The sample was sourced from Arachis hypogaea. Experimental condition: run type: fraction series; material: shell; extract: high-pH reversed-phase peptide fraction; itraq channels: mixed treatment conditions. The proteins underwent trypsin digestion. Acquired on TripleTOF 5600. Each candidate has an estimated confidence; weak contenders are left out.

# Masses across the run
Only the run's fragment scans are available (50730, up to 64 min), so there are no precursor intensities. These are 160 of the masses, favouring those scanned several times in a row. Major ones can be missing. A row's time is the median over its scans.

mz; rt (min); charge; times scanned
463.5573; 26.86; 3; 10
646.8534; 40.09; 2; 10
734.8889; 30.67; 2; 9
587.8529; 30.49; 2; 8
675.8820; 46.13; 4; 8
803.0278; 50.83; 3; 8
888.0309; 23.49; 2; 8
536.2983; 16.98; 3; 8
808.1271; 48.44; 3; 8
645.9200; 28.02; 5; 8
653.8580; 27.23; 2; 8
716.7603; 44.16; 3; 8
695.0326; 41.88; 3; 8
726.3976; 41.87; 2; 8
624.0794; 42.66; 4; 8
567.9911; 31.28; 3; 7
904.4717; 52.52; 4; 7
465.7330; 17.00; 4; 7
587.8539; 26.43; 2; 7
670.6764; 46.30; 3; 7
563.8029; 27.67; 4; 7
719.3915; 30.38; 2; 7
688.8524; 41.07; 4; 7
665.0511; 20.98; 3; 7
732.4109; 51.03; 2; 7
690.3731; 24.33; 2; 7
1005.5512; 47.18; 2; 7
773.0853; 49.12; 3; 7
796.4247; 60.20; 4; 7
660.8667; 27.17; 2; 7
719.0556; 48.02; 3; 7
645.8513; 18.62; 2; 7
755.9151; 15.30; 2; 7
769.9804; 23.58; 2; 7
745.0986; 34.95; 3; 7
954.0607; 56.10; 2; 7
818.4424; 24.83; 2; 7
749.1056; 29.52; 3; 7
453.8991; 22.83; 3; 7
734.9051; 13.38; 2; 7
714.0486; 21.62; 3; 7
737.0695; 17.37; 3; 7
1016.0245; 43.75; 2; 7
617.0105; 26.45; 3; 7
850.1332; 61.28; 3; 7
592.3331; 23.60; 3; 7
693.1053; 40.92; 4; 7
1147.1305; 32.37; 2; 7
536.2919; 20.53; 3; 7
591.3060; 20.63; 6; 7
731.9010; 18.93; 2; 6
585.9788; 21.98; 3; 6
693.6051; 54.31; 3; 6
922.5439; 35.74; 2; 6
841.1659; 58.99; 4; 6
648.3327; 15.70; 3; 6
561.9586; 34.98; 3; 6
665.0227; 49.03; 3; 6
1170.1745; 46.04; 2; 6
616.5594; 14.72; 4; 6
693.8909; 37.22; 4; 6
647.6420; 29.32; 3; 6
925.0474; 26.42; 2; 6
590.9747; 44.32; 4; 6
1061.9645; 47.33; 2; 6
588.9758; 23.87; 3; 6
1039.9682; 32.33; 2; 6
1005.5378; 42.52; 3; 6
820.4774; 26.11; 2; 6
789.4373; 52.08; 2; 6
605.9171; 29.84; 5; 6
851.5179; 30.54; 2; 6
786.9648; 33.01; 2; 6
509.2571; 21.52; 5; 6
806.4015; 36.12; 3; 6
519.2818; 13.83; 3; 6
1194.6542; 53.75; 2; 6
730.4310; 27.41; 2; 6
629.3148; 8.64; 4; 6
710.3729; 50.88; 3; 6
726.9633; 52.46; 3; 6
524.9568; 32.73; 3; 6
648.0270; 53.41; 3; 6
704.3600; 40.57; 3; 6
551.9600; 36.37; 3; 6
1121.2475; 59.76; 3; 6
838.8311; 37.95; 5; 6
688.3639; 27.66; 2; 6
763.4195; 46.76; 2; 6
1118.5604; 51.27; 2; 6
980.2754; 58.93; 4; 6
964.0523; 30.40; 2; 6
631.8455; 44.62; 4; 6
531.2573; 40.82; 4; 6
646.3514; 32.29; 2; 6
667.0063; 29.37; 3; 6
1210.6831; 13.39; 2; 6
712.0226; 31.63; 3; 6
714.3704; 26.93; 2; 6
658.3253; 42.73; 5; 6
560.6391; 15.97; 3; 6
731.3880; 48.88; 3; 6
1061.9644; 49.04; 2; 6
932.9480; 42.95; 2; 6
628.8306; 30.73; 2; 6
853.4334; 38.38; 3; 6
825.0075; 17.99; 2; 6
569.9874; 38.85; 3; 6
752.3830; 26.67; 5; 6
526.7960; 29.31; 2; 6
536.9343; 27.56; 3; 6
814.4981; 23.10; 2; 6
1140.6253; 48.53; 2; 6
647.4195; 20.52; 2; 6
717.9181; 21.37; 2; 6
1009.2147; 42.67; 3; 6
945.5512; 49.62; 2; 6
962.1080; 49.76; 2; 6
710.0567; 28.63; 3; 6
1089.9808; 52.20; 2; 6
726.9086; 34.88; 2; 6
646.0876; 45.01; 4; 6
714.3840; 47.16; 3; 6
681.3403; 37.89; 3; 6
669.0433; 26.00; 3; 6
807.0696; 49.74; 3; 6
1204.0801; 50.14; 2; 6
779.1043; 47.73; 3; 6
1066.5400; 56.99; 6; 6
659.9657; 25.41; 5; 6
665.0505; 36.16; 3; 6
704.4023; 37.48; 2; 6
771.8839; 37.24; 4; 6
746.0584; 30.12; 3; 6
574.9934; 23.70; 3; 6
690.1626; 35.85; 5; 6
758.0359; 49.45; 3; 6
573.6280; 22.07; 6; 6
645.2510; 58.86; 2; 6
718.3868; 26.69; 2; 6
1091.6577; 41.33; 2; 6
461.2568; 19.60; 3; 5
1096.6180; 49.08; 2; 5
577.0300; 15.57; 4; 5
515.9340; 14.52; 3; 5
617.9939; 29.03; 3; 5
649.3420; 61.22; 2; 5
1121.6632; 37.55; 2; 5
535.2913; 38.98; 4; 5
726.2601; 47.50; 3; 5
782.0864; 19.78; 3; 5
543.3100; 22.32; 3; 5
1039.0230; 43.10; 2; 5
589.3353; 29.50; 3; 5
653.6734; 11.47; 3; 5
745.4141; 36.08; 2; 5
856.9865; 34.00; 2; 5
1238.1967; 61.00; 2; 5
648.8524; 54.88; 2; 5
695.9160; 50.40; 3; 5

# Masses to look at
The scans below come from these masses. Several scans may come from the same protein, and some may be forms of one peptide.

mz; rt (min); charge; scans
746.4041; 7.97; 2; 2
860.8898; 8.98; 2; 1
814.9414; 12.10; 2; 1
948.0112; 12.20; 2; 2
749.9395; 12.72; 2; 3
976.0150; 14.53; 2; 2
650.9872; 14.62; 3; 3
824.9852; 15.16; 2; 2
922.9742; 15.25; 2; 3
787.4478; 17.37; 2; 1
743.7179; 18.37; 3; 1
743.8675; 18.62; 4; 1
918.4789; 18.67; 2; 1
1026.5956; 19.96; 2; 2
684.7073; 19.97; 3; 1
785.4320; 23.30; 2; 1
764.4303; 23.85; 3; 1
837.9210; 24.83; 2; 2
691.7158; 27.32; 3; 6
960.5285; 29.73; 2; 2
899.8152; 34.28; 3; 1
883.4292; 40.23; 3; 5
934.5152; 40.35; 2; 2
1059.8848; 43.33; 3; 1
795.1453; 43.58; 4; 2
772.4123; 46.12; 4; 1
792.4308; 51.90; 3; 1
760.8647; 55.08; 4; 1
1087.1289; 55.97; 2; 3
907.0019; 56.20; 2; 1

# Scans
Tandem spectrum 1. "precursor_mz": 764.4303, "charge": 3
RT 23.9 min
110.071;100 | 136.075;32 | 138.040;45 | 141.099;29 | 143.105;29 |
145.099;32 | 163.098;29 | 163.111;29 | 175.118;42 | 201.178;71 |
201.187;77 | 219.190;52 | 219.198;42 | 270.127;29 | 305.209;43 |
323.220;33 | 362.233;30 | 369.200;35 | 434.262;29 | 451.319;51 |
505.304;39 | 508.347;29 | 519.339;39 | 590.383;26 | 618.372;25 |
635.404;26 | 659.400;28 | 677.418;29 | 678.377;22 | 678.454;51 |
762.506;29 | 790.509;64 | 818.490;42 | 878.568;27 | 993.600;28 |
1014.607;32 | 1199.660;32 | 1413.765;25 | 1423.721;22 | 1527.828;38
Labelled peaks:
ion	m/z
y1	451.319
y2	508.347
y4	678.454
y6	878.568
y7	993.600
b2	519.339
b3	590.383
b4	677.418
b5	790.509
b7	1014.607
b9	1199.660
b11	1413.765
b4-18	659.400
a5	762.506
imm(H)	110.071
Matches:
  (itraq8)-TLASLHSANVDSIGLGK(itraq8) (near certain)
Source protein: Acyl-CoA dehydrogenase IBR3 (Ahy_Scaffold6g108257, A0A444WQ05)

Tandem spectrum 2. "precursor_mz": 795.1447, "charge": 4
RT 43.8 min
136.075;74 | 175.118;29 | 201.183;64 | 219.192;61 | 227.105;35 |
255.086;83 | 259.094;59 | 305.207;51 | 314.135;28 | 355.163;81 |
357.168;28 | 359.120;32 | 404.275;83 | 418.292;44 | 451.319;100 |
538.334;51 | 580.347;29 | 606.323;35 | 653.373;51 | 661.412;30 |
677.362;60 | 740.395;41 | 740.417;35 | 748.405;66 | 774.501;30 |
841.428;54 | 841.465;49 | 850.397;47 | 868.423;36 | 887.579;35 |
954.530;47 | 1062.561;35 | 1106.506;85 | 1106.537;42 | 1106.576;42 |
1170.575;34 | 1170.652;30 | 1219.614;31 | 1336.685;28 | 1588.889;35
Labelled peaks:
ion	m/z
y1	451.319
y3	653.373
y4	740.417
y5	841.465
y6	954.530
b1	404.275
b5	748.405
b8	1106.537
b9	1219.614
internal SPE	314.135
internal PEQ	355.163
internal NED	359.120
imm(Y)	136.075
Matches:
  (itraq8)-VSDAANEDLYSPEQLASEITSDSK(itraq8) (very likely)
Source protein: Ketose-bisphosphate aldolase class-II family protein (DS421_19g645800, A0A6B9V6H0)

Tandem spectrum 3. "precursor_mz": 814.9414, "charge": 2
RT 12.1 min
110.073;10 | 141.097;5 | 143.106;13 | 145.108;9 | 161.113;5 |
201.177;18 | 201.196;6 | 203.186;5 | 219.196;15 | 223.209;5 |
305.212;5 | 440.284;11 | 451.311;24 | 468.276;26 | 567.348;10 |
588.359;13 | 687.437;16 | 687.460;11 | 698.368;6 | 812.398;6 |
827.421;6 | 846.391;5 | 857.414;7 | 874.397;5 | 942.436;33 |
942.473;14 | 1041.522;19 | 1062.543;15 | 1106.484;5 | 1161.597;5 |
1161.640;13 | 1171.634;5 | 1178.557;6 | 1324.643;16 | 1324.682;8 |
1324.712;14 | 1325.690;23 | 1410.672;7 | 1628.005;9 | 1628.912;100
Labelled peaks:
ion	m/z
y1	451.311
y3	687.437
y6	1062.543
y7	1161.640
b1	468.276
b2	567.348
b3	698.368
b4	827.421
b5	942.436
b6	1041.522
b7	1178.557
a1	440.284
imm(H)	110.073
cleaved tag	305.212
Matches:
  (itraq8)-YVMEDVHK(itraq8) (near certain)
Source protein: dihydroxy-acid dehydratase (Ahy_A04g021271, A0A445DJW8)

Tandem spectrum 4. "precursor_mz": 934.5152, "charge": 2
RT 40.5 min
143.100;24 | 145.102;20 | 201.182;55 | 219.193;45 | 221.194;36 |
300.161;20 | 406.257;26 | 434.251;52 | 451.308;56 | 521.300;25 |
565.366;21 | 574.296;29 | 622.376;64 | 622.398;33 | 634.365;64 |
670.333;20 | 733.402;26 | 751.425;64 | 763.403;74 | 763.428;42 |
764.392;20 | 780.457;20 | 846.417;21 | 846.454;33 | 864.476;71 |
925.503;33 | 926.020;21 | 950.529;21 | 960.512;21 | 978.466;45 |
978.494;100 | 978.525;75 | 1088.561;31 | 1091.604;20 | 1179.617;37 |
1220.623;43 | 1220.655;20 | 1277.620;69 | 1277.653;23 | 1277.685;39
Labelled peaks:
ion	m/z
y6	574.296
y12	1088.561
b1	406.257
b4	780.457
b4-17	763.428
b10-17	1277.685
p-18^2	925.503
Matches:
  (itraq8)-TNFLSALSGVGSSPAR (toss-up)
Source protein: a variant or close relative of Pectin acetylesterase (Ahy_A01g003776, A0A445ETU5), if the peptide is right

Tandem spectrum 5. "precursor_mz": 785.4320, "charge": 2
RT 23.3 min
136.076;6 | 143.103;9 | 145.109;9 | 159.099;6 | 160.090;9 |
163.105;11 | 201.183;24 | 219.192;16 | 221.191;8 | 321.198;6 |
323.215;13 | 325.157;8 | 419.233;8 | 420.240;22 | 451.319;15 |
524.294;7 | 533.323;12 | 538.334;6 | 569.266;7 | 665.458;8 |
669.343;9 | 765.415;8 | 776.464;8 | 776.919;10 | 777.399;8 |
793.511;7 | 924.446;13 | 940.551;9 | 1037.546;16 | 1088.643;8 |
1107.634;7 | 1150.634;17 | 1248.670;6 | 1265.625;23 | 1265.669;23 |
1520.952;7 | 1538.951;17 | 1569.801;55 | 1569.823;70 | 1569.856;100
Labelled peaks:
ion	m/z
y7	777.399
y8	924.446
y9	1037.546
y10	1150.634
b1	420.240
b2	533.323
p-17^2	776.919
p	1569.856
Matches:
  (itraq8)-DILFNSVQSSR (very likely)
Source protein: MPN domain-containing protein (Ahy_A08g040750, A0A445C072)

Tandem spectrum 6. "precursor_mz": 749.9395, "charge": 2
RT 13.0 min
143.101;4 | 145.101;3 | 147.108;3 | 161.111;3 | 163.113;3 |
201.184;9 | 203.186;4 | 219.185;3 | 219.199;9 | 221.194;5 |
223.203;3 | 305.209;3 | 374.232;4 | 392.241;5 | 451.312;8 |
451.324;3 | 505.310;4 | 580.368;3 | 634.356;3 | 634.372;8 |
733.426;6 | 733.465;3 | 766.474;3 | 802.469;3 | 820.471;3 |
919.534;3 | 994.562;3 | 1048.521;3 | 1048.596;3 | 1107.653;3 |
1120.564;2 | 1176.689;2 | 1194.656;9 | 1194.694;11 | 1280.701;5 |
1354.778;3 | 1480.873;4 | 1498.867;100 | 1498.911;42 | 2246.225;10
Labelled peaks:
ion	m/z
y1	451.312
y2	580.368
y4	766.474
y6	994.562
y7	1107.653
b1	392.241
b3	634.372
b4	733.426
b5	820.471
b6	919.534
b7	1048.596
b5-18	802.469
Matches:
  (itraq8)-SIEVSVEK(itraq8) (near certain)
Source protein: Ketose-bisphosphate aldolase class-II family protein (DS421_19g645800, A0A6B9V6H0)

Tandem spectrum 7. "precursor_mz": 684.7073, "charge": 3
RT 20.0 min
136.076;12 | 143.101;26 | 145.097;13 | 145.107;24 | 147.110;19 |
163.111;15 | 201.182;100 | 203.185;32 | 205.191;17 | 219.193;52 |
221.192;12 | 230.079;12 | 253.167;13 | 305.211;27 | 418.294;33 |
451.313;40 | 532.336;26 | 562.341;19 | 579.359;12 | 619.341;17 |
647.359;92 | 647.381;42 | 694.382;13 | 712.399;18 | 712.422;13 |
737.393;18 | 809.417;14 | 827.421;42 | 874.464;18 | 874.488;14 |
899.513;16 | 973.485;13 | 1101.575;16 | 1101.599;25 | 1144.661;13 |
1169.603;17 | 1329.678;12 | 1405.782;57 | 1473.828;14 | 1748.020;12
Labelled peaks:
ion	m/z
y1	451.313
y4	809.417
y9	1405.782
b1	418.294
b2	532.336
b3	647.359
b7	1144.661
b10^2	737.393
y2-17	562.341
y9-18^2	694.382
b5-17	899.513
cleaved tag	305.211
Matches:
  (itraq8)-INDIRVEVDDQK(itraq8) (near certain)
Source protein: SHSP domain-containing protein (Ahy_B07g088599, A0A444YEY7)

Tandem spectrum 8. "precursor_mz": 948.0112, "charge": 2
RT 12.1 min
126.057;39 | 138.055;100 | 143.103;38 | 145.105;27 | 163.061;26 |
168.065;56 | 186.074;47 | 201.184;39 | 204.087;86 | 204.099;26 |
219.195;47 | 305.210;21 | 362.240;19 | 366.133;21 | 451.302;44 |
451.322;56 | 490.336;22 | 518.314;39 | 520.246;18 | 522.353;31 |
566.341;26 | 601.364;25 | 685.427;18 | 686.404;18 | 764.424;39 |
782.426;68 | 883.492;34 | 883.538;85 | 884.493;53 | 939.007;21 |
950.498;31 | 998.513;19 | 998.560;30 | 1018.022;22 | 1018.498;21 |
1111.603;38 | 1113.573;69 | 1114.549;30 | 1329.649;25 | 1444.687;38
Labelled peaks:
ion	m/z
y1	451.322
y2	566.341
b1	362.240
b3	518.314
b5	782.426
b8	1113.573
b10	1329.649
b11	1444.687
y6-18	998.513
b4-18	601.364
b5-18	764.424
a3	490.336
p-18^2	939.007
cleaved tag	305.210
Matches:
  (itraq8)-GGVTYPAYTDDK(itraq8) (near certain)
Source protein: Glucose-6-phosphate 1-dehydrogenase (Ahy_A04g017237, A0A445DAE4)

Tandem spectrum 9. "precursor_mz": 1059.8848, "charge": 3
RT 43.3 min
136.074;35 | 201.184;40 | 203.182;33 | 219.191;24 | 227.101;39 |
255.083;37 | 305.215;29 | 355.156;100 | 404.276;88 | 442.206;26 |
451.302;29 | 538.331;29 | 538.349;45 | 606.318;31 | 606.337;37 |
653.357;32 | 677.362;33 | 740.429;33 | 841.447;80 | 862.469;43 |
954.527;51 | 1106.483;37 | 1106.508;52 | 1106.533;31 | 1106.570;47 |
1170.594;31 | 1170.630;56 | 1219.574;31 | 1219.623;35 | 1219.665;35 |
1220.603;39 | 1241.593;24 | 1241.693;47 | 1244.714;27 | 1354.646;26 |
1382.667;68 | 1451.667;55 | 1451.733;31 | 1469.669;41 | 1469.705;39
The same neutral mass as scan 2, in a different charge state. The peaks in common include that scan's b1, b8, b9, y5 and y6.
Labelled peaks:
ion	m/z
y2	538.349
y5	841.447
y6	954.527
y8	1170.630
b1	404.276
b3	606.337
b6	862.469
b8	1106.533
b9	1219.623
b10	1382.667
b11	1469.705
b11-18	1451.667
internal PE	227.101
imm(Y)	136.074
Matches:
  (itraq8)-VSDAANEDLYSPEQLASEITSDSK(itraq8) (very likely)
Source protein: Ketose-bisphosphate aldolase class-II family protein (DS421_19g645800, A0A6B9V6H0)

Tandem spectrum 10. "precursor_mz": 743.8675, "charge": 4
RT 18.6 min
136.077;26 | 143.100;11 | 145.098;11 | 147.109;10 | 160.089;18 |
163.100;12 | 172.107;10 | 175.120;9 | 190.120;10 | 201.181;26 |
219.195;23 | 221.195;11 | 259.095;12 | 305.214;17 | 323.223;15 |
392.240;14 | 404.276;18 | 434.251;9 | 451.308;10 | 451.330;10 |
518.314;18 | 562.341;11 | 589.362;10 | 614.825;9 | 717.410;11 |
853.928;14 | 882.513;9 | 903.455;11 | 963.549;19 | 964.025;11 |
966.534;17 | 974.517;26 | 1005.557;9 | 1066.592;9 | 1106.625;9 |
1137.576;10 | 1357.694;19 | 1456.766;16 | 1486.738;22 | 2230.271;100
Labelled peaks:
ion	m/z
y1	175.120
y7^2	614.825
y8	1357.694
y9	1456.766
y11^2	853.928
b1	404.276
b2	518.314
b3	589.362
b4	717.410
b7	974.517
b8	1137.576
p^2	1486.738
imm(Y)	136.077
Matches:
  (itraq8)-VNAQADAYEYSVEYDQTNK(itraq8)R (near certain)
Source protein: MPN domain-containing protein (Ahy_A08g040750, A0A445C072)

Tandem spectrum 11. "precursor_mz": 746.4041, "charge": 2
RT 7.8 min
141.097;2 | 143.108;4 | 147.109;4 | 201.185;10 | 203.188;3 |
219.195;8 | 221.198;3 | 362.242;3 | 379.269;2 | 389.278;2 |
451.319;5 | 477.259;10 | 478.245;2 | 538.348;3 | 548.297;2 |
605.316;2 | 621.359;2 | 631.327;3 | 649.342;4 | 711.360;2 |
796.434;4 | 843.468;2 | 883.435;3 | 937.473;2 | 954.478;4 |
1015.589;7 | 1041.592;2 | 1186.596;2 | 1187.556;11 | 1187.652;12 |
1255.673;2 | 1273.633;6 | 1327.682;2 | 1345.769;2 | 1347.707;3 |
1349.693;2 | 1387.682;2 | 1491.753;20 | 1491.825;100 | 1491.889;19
Labelled peaks:
ion	m/z
y1	451.319
y2	538.348
b2	477.259
b3	548.297
b4	649.342
b6	883.435
b7	954.478
b4-18	631.327
p	1491.825
Matches:
  (itraq8)-GDATFSASK(itraq8) (very likely)
Source protein: Alpha-methyl-mannoside-specific lectin (Q70DJ5)

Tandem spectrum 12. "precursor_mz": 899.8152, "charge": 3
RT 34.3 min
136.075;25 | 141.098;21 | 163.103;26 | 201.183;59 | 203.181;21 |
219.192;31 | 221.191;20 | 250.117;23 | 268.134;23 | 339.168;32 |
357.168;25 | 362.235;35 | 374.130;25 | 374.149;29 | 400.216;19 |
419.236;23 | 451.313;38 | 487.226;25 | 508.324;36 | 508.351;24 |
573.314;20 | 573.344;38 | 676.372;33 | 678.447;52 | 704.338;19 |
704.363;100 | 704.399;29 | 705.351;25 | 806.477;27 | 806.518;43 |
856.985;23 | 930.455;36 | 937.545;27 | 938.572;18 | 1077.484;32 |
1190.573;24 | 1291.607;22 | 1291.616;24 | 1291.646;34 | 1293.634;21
Labelled peaks:
ion	m/z
y1	451.313
y4	678.447
y6	806.518
y7	937.545
b1	362.235
b5	704.363
b7	930.455
b8	1077.484
b9	1190.573
b10	1291.646
a5	676.372
Matches:
  (itraq8)-GGPGMPEM(ox)LTPTSAIMGAGLGK(itraq8) (very likely)
Source protein: dihydroxy-acid dehydratase (Ahy_A04g021271, A0A445DJW8)

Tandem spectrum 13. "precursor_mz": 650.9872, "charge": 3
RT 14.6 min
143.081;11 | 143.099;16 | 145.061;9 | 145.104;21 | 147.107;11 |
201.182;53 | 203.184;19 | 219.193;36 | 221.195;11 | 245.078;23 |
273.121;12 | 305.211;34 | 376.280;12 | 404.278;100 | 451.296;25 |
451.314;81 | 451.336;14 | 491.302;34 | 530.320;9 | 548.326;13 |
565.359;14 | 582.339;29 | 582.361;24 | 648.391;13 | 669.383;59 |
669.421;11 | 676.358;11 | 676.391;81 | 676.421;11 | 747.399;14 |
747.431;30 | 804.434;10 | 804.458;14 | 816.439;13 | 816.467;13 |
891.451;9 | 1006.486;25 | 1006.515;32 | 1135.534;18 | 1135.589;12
Labelled peaks:
ion	m/z
y1	451.314
y2	582.361
y3	669.383
y4	816.467
b1	404.278
b3	548.326
b4	676.391
b5	747.431
b6	804.458
b8	1006.515
b9	1135.534
b3-18	530.320
a1	376.280
internal SG	145.061
internal DE	245.078
internal SGQ	273.121
cleaved tag	305.211
Matches:
  (itraq8)-VSGQAGSDEFSMK(itraq8) (near certain)
Source protein: Major facilitator superfamily (MFS) profile domain-containing protein (Ahy_A06g030758, A0A445CXA7)

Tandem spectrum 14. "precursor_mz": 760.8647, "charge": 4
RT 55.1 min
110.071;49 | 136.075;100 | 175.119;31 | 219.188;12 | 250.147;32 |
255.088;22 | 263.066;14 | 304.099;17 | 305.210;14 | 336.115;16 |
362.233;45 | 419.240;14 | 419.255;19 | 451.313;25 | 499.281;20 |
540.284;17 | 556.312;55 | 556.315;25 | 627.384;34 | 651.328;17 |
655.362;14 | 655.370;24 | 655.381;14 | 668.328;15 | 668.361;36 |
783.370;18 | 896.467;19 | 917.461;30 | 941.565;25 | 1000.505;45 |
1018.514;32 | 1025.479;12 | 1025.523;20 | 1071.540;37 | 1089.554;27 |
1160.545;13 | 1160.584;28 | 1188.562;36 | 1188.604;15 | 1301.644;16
Labelled peaks:
ion	m/z
y1	175.119
y4	540.284
y6	783.370
y7	896.467
y9	1188.562
y10	1301.644
y10^2	651.328
b1	362.233
b2^2	250.147
b3	556.315
b4	655.381
b6	917.461
b7	1018.514
b8	1089.554
b9	1160.584
b7-18	1000.505
b8-18	1071.540
a4	627.384
internal DGY	336.115
imm(H)	110.071
imm(Y)	136.075
cleaved tag	305.210
Matches:
  (itraq8)-GHGVFDTAAIMDGYLYELDQHLDR (near certain)
Source protein: Uncharacterized protein (Ahy_A06g030255, A0A445CVP0)

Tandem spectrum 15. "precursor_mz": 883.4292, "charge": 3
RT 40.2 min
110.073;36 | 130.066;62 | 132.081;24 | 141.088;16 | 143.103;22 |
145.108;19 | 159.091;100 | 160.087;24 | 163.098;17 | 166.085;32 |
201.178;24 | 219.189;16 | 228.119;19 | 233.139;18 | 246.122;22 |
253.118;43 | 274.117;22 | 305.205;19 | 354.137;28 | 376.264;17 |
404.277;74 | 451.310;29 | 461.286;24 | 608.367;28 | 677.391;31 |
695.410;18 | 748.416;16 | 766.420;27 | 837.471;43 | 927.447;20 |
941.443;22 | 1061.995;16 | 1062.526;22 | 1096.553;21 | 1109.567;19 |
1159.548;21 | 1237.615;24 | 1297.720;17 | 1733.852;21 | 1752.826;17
Labelled peaks:
ion	m/z
y1	166.085
y2	253.118
b1	404.277
b3	608.367
b4	695.410
b5	766.420
b6	837.471
b9	1109.567
b10	1237.615
b14	1752.826
b15^2	941.443
b4-18	677.391
b5-18	748.416
b18-18^2	1096.553
internal SW-28	246.122
internal SW	274.117
internal SHE	354.137
imm(H)	110.073
imm(W)	159.091
Matches:
  (itraq8)-VGFSAASGQQYQSHELQSWSF (very likely)
Source protein: a variant or close relative of Alpha-methyl-mannoside-specific lectin (Q70DJ5)

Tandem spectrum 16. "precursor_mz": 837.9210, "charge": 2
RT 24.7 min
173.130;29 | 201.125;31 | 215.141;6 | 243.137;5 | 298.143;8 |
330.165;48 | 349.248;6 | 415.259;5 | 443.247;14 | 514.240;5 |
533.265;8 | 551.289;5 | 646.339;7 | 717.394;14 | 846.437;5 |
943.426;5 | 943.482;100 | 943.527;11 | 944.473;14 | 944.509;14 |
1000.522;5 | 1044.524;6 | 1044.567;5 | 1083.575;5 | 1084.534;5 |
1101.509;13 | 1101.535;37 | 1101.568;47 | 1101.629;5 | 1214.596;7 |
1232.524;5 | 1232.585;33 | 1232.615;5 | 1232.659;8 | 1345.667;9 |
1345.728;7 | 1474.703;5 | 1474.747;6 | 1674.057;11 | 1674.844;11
Labelled peaks:
ion	m/z
y5	533.265
y6	646.339
y7	717.394
y8	846.437
y9	943.482
y10	1044.524
y11	1101.568
y11^2	551.289
y12	1232.585
y13	1345.667
y14	1474.703
b2	201.125
b3	330.165
b4	443.247
y11-17	1084.534
y12-18	1214.596
a2	173.130
Matches:
  TVELMGTPEAISAAER (near certain)
Source protein: Major facilitator superfamily (MFS) profile domain-containing protein (Ahy_A06g030758, A0A445CXA7)

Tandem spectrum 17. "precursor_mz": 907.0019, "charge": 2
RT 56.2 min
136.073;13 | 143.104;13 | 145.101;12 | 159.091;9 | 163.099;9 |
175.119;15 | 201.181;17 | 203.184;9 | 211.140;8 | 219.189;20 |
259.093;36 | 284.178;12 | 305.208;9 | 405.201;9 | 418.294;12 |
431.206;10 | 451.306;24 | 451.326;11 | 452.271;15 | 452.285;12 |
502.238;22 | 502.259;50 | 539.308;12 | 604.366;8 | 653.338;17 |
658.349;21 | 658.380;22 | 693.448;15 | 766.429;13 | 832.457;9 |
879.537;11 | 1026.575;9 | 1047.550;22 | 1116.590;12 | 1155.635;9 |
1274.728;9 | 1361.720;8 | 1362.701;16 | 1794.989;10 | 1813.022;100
Labelled peaks:
ion	m/z
y1	175.119
y5	658.380
y8	1047.550
y11	1361.720
b1	452.285
b2	539.308
b4	766.429
b5	879.537
b6	1026.575
b7	1155.635
y3-17	431.206
imm(W)	159.091
Matches:
  (itraq8)-FSNLIFEPLWSR (near certain)
Source protein: Glucose-6-phosphate 1-dehydrogenase (Ahy_A04g017237, A0A445DAE4)

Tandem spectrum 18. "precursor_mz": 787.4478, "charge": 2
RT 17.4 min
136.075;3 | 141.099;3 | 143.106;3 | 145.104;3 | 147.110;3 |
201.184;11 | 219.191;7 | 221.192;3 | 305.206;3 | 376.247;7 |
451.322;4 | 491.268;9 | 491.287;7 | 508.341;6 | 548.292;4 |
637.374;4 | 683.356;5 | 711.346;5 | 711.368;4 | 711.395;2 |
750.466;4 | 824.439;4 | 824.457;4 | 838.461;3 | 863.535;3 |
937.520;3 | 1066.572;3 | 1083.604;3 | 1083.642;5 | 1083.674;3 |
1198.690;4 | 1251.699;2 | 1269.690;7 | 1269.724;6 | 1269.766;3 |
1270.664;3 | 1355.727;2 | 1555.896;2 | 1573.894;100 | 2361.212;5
Labelled peaks:
ion	m/z
y1	451.322
y2	508.341
y3	637.374
y4	750.466
y5	863.535
y7	1083.642
b1	376.247
b2	491.268
b3	548.292
b4	711.368
b5	824.439
b6	937.520
b7	1066.572
p	1573.894
imm(Y)	136.075
Matches:
  (itraq8)-ADGYILEGK(itraq8) (near certain)
Source protein: 40S ribosomal protein S8 (Ahy_A02g009999, A0A445EIR2)

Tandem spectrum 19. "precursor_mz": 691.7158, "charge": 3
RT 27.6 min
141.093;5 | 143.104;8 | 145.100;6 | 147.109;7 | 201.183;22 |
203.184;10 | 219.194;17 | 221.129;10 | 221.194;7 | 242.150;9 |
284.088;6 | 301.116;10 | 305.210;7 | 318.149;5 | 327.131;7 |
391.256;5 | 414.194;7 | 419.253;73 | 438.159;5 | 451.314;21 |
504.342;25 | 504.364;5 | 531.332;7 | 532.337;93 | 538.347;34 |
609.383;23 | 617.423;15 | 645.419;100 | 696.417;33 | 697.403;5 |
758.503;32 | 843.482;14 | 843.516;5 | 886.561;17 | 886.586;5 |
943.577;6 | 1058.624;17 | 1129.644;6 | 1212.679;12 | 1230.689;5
Compared with scan 11, this peptide measures about 581.33 Da heavier. The peaks in common include that scan's y1 and y2. Shifted by that mass: that scan's b3 to 1129.644 (b8 here), b4 to 1230.689 (b9 here).
Labelled peaks:
ion	m/z
y1	451.314
y2	538.347
y3	609.383
y4	696.417
y5	843.482
b1	419.253
b2	532.337
b3	645.419
b4	758.503
b5	886.561
b6	943.577
b8	1129.644
b9	1230.689
b9-18	1212.679
a1	391.256
a2	504.342
a3	617.423
internal LQ	242.150
internal LQGD	414.194
cleaved tag	305.210
Matches:
  (itraq8)-NLILQGDATFSASK(itraq8) (near certain)
Source protein: Alpha-methyl-mannoside-specific lectin (Q70DJ5)

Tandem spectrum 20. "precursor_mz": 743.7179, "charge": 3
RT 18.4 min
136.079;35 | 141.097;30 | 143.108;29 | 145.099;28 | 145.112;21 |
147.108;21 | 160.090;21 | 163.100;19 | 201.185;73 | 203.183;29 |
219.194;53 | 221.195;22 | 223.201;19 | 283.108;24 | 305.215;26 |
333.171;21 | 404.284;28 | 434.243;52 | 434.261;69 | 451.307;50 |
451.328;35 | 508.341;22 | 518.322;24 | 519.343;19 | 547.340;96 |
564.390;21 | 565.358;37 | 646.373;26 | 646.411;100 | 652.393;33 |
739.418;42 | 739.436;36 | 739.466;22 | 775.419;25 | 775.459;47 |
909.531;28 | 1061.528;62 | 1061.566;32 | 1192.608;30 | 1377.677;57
Labelled peaks:
ion	m/z
y2	508.341
y3	565.358
y4	652.393
y5	739.418
y7	909.531
b1	434.261
b2	547.340
b3	646.411
b4	775.459
b7	1061.528
b10	1377.677
a2	519.343
cleaved tag	305.215
Matches:
  (itraq8)-ELVEGNDMQGLSSGGK(itraq8) (near certain)
Source protein: Acyl-CoA dehydrogenase IBR3 (Ahy_Scaffold6g108257, A0A444WQ05)

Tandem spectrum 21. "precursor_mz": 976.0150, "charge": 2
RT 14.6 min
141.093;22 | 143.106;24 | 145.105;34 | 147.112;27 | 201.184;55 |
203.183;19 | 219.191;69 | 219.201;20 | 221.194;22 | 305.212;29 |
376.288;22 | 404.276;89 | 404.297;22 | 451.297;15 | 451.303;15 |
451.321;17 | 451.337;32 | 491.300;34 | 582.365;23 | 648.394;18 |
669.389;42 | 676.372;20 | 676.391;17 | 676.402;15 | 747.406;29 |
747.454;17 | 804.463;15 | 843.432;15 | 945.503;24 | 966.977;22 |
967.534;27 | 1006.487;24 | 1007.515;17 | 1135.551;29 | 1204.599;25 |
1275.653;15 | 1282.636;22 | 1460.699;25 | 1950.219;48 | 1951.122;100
The same neutral mass as scan 13, at another charge and at about the same time. The peaks in common include scan 13's b1, b4, b6, b9, y1, y2 and y3.
Labelled peaks:
ion	m/z
y1	451.321
y2	582.365
y3	669.389
y5	945.503
y8	1204.599
y11	1460.699
b1	404.276
b4	676.391
b6	804.463
b9	1135.551
b10	1282.636
a1	376.288
a4	648.394
cleaved tag	305.212
Matches:
  (itraq8)-VSGQAGSDEFSMK(itraq8) (near certain)
Source protein: Major facilitator superfamily (MFS) profile domain-containing protein (Ahy_A06g030758, A0A445CXA7)

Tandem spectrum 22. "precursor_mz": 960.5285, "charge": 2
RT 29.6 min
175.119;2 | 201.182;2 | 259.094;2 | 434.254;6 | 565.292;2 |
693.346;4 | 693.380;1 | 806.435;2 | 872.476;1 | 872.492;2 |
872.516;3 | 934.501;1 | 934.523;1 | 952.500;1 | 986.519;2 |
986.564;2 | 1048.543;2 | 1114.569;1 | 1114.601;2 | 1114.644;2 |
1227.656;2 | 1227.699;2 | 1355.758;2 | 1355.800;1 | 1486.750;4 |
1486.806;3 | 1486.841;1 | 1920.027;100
Labelled peaks:
ion	m/z
y1	175.119
y8	872.492
y9	986.564
y10	1114.601
y11	1227.699
y12	1355.758
y13	1486.806
b1	434.254
b2	565.292
b3	693.346
b4	806.435
b5	934.501
b6	1048.543
p	1920.027
Matches:
  (itraq8)-EMQIQNPTAIMIAR (near certain)
Source protein: T-complex protein 1 subunit zeta (Ahy_A04g017088, A0A445D9Y2)

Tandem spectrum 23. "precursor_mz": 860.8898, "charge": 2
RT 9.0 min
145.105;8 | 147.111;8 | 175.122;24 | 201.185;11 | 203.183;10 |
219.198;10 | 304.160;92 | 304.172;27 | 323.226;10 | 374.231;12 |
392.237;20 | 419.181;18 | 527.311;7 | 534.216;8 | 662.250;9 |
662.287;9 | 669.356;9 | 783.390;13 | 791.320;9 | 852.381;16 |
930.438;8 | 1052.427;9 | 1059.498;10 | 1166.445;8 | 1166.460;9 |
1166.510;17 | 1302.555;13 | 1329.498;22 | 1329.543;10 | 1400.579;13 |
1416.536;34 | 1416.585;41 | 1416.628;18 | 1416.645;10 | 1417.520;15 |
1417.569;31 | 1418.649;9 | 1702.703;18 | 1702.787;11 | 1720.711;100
Labelled peaks:
ion	m/z
y1	175.122
y2	304.160
y3	419.181
y4	534.216
y6	791.320
y8	1052.427
y9	1166.460
y10	1329.543
b1	392.237
b3	669.356
b4	783.390
b6	1059.498
b9-17	1400.579
a2	527.311
p-17^2	852.381
Matches:
  (itraq8)-SYNNFEQDDER (near certain)
Source protein: a variant or close relative of Alpha-methyl-mannoside-specific lectin (Q70DJ5)

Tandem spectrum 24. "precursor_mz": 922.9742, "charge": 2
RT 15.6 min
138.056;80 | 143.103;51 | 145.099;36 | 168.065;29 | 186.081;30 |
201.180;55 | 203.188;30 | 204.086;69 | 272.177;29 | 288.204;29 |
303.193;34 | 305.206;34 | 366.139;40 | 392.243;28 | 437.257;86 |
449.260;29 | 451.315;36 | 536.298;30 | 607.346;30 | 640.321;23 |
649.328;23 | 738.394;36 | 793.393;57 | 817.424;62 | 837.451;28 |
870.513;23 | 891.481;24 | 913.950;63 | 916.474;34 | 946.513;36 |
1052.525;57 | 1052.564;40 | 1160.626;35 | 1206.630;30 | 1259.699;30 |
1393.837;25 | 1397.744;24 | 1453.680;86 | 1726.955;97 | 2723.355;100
Labelled peaks:
ion	m/z
y3	437.257
y7	837.451
y9	1052.525
y14	1453.680
b1	392.243
b2	449.260
b3	536.298
b4	607.346
b6	793.393
b10	1206.630
p-18^2	913.950
Matches:
  (itraq8)-SGSAADSQVVSDYVR (near certain)
Source protein: Proteasome subunit beta (Ahy_A10g048019, A0A445B427)

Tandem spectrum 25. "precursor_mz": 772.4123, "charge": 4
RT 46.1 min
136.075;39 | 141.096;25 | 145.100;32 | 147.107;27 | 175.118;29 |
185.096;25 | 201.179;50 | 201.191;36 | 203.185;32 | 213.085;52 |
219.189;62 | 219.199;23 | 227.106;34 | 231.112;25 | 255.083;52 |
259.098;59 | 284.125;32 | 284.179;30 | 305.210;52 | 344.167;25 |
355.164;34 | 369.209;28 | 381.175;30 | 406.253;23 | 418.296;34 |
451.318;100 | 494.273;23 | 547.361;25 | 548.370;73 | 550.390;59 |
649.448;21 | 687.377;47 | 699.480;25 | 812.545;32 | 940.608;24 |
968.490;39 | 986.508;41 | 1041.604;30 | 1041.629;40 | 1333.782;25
Labelled peaks:
ion	m/z
y1	451.318
y2	548.370
y7	1041.629
b7	986.508
b7-18	968.490
internal PEG	284.125
internal PPEG	381.175
imm(Y)	136.075
cleaved tag	305.210
Matches:
  (itraq8)-TYTATGSPEFQLFNAIPPEGIPK(itraq8) (toss-up)
Source protein: PheRS DNA binding domain-containing protein (Ahy_B03g068108, A0A445A8P6), if the peptide is right

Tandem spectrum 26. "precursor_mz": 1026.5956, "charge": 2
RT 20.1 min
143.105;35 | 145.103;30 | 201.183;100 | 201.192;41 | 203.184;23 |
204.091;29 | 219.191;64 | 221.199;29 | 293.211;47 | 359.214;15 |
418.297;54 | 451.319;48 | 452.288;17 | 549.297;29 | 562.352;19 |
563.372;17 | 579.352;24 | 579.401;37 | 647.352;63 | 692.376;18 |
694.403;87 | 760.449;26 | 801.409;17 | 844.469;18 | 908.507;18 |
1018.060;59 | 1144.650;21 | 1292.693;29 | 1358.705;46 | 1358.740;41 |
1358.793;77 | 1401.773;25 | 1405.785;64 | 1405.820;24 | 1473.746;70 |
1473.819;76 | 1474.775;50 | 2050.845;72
Same neutral mass as scan 7, at another charge and at about the same time. Shared peaks include that scan's b1, b7, y1 and y9.
Labelled peaks:
ion	m/z
y1	451.319
y3	694.403
y5	908.507
y8	1292.693
y9	1405.785
b1	418.297
b4	760.449
b7	1144.650
b9	1358.740
y2-17	562.352
p-17^2	1018.060
Matches:
  (itraq8)-INDIRVEVDDQK(itraq8) (near certain)
Source protein: SHSP domain-containing protein (Ahy_B07g088599, A0A444YEY7)

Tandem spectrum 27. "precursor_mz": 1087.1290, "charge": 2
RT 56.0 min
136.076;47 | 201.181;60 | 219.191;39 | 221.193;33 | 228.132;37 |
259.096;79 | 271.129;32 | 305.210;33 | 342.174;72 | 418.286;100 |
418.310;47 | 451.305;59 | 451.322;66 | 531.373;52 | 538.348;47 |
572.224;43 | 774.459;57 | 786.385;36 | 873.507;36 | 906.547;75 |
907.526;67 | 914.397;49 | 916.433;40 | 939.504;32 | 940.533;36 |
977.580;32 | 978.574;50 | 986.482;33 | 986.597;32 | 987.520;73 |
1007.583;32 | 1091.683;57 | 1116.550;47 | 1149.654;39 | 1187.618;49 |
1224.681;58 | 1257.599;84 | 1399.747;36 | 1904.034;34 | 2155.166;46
Labelled peaks:
ion	m/z
y11	987.520
y12	1116.550
y13	1187.618
y15	1399.747
b1	418.286
b2	531.373
b4	774.459
b6	986.597
cleaved tag	305.210
Matches:
  (itraq8)-LINEVLAEAEAGGSGIVAR (very likely)
Source protein: Major facilitator superfamily (MFS) profile domain-containing protein (Ahy_A06g030758, A0A445CXA7)

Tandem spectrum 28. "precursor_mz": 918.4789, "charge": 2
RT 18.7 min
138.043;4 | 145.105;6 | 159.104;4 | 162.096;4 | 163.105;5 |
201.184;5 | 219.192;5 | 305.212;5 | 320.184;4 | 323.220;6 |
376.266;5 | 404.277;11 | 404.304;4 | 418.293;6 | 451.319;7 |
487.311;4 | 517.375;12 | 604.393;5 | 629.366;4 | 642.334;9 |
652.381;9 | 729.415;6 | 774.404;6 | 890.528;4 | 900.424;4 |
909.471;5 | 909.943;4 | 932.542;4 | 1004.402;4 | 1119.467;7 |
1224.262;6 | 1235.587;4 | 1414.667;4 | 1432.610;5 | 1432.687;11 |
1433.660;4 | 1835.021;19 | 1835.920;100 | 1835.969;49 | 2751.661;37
Labelled peaks:
ion	m/z
y12	1119.467
y15	1432.687
b1	404.277
b2	517.375
b3	604.393
y15-18	1414.667
p-18^2	909.471
p-17^2	909.943
cleaved tag	305.212
Matches:
  (itraq8)-VLSIDDDQVSGGGGGR (very likely)
Source protein: NPH3 domain-containing protein (Ahy_A10g050956, A0A445BAZ1)

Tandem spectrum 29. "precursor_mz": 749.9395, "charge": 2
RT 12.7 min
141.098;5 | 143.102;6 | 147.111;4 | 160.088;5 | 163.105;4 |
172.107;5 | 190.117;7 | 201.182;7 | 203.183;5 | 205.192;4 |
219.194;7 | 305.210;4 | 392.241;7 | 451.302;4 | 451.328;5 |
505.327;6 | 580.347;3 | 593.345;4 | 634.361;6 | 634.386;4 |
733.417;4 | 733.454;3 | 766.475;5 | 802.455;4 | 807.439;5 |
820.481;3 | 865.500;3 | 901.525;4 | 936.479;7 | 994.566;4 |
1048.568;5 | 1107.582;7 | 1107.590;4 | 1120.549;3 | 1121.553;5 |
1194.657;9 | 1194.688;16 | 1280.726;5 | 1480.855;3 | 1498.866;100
The same precursor as scan 6 and at about the same time. The peaks in common include that scan's b1, b3, b5, y4 and y6.
Labelled peaks:
ion	m/z
y4	766.475
y6	994.566
b1	392.241
b2	505.327
b3	634.361
b4	733.454
b5	820.481
b7	1048.568
b5-18	802.455
b6-18	901.525
cleaved tag	305.210
Matches:
  (itraq8)-SIEVSVEK(itraq8) (near certain)
Source protein: Ketose-bisphosphate aldolase class-II family protein (DS421_19g645800, A0A6B9V6H0)

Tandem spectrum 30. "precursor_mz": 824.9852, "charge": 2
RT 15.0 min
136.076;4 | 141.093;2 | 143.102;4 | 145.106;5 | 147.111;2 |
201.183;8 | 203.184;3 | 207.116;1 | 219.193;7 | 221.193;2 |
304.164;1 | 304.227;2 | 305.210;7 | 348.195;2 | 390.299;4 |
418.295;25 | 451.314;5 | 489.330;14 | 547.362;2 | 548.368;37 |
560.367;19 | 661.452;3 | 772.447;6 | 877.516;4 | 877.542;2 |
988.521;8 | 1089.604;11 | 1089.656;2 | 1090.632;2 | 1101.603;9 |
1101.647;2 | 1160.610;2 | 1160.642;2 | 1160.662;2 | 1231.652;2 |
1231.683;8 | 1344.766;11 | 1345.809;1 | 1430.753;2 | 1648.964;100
Labelled peaks:
ion	m/z
y1	451.314
y2	548.368
y3	661.452
y7	1089.604
y8	1160.642
y9	1231.683
b1	418.295
b2	489.330
b3	560.367
b5	772.447
b7	988.521
b8	1101.603
a1	390.299
p	1648.964
cleaved tag	305.210
Matches:
  (itraq8)-IAAPDSEIPK(itraq8) (near certain)
Source protein: Alpha-methyl-mannoside-specific lectin (Q70DJ5)

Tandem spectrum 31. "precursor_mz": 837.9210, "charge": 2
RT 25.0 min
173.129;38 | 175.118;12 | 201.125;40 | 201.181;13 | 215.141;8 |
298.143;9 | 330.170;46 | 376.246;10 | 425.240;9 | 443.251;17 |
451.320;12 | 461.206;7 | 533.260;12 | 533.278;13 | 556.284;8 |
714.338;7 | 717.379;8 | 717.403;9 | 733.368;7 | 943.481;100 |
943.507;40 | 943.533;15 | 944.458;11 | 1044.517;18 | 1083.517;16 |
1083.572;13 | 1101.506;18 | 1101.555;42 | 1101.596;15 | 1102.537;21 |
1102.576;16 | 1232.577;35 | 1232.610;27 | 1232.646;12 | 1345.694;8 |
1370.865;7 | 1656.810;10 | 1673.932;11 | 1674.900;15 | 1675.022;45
Same precursor as scan 16 and at about the same time. Recurring here: scan 16's b4, y5, y7, y9, y10, y11, y12 and y13.
Labelled peaks:
ion	m/z
y1	175.118
y5	533.260
y7	717.379
y9	943.481
y10	1044.517
y11	1101.555
y12	1232.610
y13	1345.694
b2	201.125
b3	330.170
b4	443.251
b4-18	425.240
b5-18	556.284
b7-18	714.338
a2	173.129
Matches:
  TVELMGTPEAISAAER (near certain)
Source protein: Major facilitator superfamily (MFS) profile domain-containing protein (Ahy_A06g030758, A0A445CXA7)

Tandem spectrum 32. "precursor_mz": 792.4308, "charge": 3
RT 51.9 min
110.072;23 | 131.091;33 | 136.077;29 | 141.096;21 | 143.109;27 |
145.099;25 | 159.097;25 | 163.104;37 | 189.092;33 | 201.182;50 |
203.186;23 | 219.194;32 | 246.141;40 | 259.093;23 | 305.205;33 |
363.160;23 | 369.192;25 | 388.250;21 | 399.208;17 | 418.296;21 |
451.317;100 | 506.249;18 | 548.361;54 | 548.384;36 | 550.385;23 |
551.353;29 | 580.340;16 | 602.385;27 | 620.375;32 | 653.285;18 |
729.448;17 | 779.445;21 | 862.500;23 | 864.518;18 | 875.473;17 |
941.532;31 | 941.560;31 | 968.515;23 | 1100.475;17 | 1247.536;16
Labelled peaks:
ion	m/z
y1	451.317
y2	548.361
b6	653.285
b10	1100.475
b11	1247.536
imm(H)	110.072
Matches:
  DHISAEFQDGFLQIIIPK(itraq8) (likely)
Source protein: SHSP domain-containing protein (Ahy_B07g088599, A0A444YEY7), if the peptide is right

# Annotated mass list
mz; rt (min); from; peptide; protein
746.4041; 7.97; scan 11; (itraq8)-GDATFSASK(itraq8); Alpha-methyl-mannoside-specific lectin (Q70DJ5)
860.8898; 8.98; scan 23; (itraq8)-SYNNFEQDDER; a variant or close relative of Alpha-methyl-mannoside-specific lectin (Q70DJ5)
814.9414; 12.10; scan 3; (itraq8)-YVMEDVHK(itraq8); dihydroxy-acid dehydratase (A0A445DJW8)
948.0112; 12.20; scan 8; (itraq8)-GGVTYPAYTDDK(itraq8); Glucose-6-phosphate 1-dehydrogenase (A0A445DAE4)
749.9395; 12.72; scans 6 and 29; (itraq8)-SIEVSVEK(itraq8); Ketose-bisphosphate aldolase class-II family protein (A0A6B9V6H0)
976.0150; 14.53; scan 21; (itraq8)-VSGQAGSDEFSMK(itraq8); Major facilitator superfamily (MFS) profile domain-containing protein (A0A445CXA7)
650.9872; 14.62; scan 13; (itraq8)-VSGQAGSDEFSMK(itraq8); Major facilitator superfamily (MFS) profile domain-containing protein (A0A445CXA7)
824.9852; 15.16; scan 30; (itraq8)-IAAPDSEIPK(itraq8); Alpha-methyl-mannoside-specific lectin (Q70DJ5)
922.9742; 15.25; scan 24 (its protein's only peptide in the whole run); (itraq8)-SGSAADSQVVSDYVR; Proteasome subunit beta (A0A445B427) (rests on one peptide)
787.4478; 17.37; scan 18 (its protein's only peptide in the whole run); (itraq8)-ADGYILEGK(itraq8); 40S ribosomal protein S8 (A0A445EIR2) (rests on one peptide)
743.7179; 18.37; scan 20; (itraq8)-ELVEGNDMQGLSSGGK(itraq8); Acyl-CoA dehydrogenase IBR3 (A0A444WQ05)
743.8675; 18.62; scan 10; (itraq8)-VNAQADAYEYSVEYDQTNK(itraq8)R; MPN domain-containing protein (A0A445C072)
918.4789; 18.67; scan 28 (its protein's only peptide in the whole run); (itraq8)-VLSIDDDQVSGGGGGR; NPH3 domain-containing protein (A0A445BAZ1) (rests on one peptide)
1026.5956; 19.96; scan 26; (itraq8)-INDIRVEVDDQK(itraq8); SHSP domain-containing protein (A0A444YEY7)
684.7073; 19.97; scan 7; (itraq8)-INDIRVEVDDQK(itraq8); SHSP domain-containing protein (A0A444YEY7)
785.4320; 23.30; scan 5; (itraq8)-DILFNSVQSSR; MPN domain-containing protein (A0A445C072)
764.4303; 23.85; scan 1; (itraq8)-TLASLHSANVDSIGLGK(itraq8); Acyl-CoA dehydrogenase IBR3 (A0A444WQ05)
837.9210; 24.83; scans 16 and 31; TVELMGTPEAISAAER; Major facilitator superfamily (MFS) profile domain-containing protein (A0A445CXA7)
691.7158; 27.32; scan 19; (itraq8)-NLILQGDATFSASK(itraq8); Alpha-methyl-mannoside-specific lectin (Q70DJ5)
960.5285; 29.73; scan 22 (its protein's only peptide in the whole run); (itraq8)-EMQIQNPTAIMIAR; T-complex protein 1 subunit zeta (A0A445D9Y2) (rests on one peptide)
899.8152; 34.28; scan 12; (itraq8)-GGPGMPEM(ox)LTPTSAIMGAGLGK(itraq8); dihydroxy-acid dehydratase (A0A445DJW8)
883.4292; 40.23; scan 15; (itraq8)-VGFSAASGQQYQSHELQSWSF; a variant or close relative of Alpha-methyl-mannoside-specific lectin (Q70DJ5)
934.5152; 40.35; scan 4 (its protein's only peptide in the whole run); (itraq8)-TNFLSALSGVGSSPAR (uncertain); a variant or close relative of Pectin acetylesterase (A0A445ETU5), if the peptide is right (rests on one peptide)
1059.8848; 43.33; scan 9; (itraq8)-VSDAANEDLYSPEQLASEITSDSK(itraq8); Ketose-bisphosphate aldolase class-II family protein (A0A6B9V6H0)
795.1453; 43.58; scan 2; (itraq8)-VSDAANEDLYSPEQLASEITSDSK(itraq8); Ketose-bisphosphate aldolase class-II family protein (A0A6B9V6H0)
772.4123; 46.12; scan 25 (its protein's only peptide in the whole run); (itraq8)-TYTATGSPEFQLFNAIPPEGIPK(itraq8) (uncertain); PheRS DNA binding domain-containing protein (A0A445A8P6), if the peptide is right (rests on one peptide)
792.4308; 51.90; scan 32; DHISAEFQDGFLQIIIPK(itraq8) (uncertain); SHSP domain-containing protein (A0A444YEY7), if the peptide is right
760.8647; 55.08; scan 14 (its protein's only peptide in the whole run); (itraq8)-GHGVFDTAAIMDGYLYELDQHLDR; Uncharacterized protein (A0A445CVP0) (rests on one peptide)
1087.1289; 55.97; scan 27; (itraq8)-LINEVLAEAEAGGSGIVAR; Major facilitator superfamily (MFS) profile domain-containing protein (A0A445CXA7)
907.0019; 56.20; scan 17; (itraq8)-FSNLIFEPLWSR; Glucose-6-phosphate 1-dehydrogenase (A0A445DAE4)

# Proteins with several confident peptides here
- Scans 1 and 20: 2 peptides of Acyl-CoA dehydrogenase IBR3 (Ahy_Scaffold6g108257, A0A444WQ05). These scans cover residues 156-172 and 390-405 of its 828 residues.
- Scans 2, 6, 9 and 29: 2 peptides of Ketose-bisphosphate aldolase class-II family protein (DS421_19g645800, A0A6B9V6H0). These scans cover residues 299-322 and 947-954 of its 1377 residues.
- Scans 3 and 12: 2 peptides of dihydroxy-acid dehydratase (Ahy_A04g021271, A0A445DJW8). These scans cover residues 361-368 and 489-510 of its 606 residues.
- Scans 5 and 10: 2 peptides of MPN domain-containing protein (Ahy_A08g040750, A0A445C072). These scans cover residues 120-139 and 349-359 of its 373 residues.
- Scans 8 and 17: 2 peptides of Glucose-6-phosphate 1-dehydrogenase (Ahy_A04g017237, A0A445DAE4). These scans cover residues 303-314 and 401-412 of its 603 residues.
- Scans 11, 15, 19, 23 and 30: 5 peptides of Alpha-methyl-mannoside-specific lectin (Q70DJ5) or of its close relatives.
- Scans 13, 16, 21, 27 and 31: 3 peptides of Major facilitator superfamily (MFS) profile domain-containing protein (Ahy_A06g030758, A0A445CXA7). These scans cover residues 174-208 and 210-222 of its 1181 residues.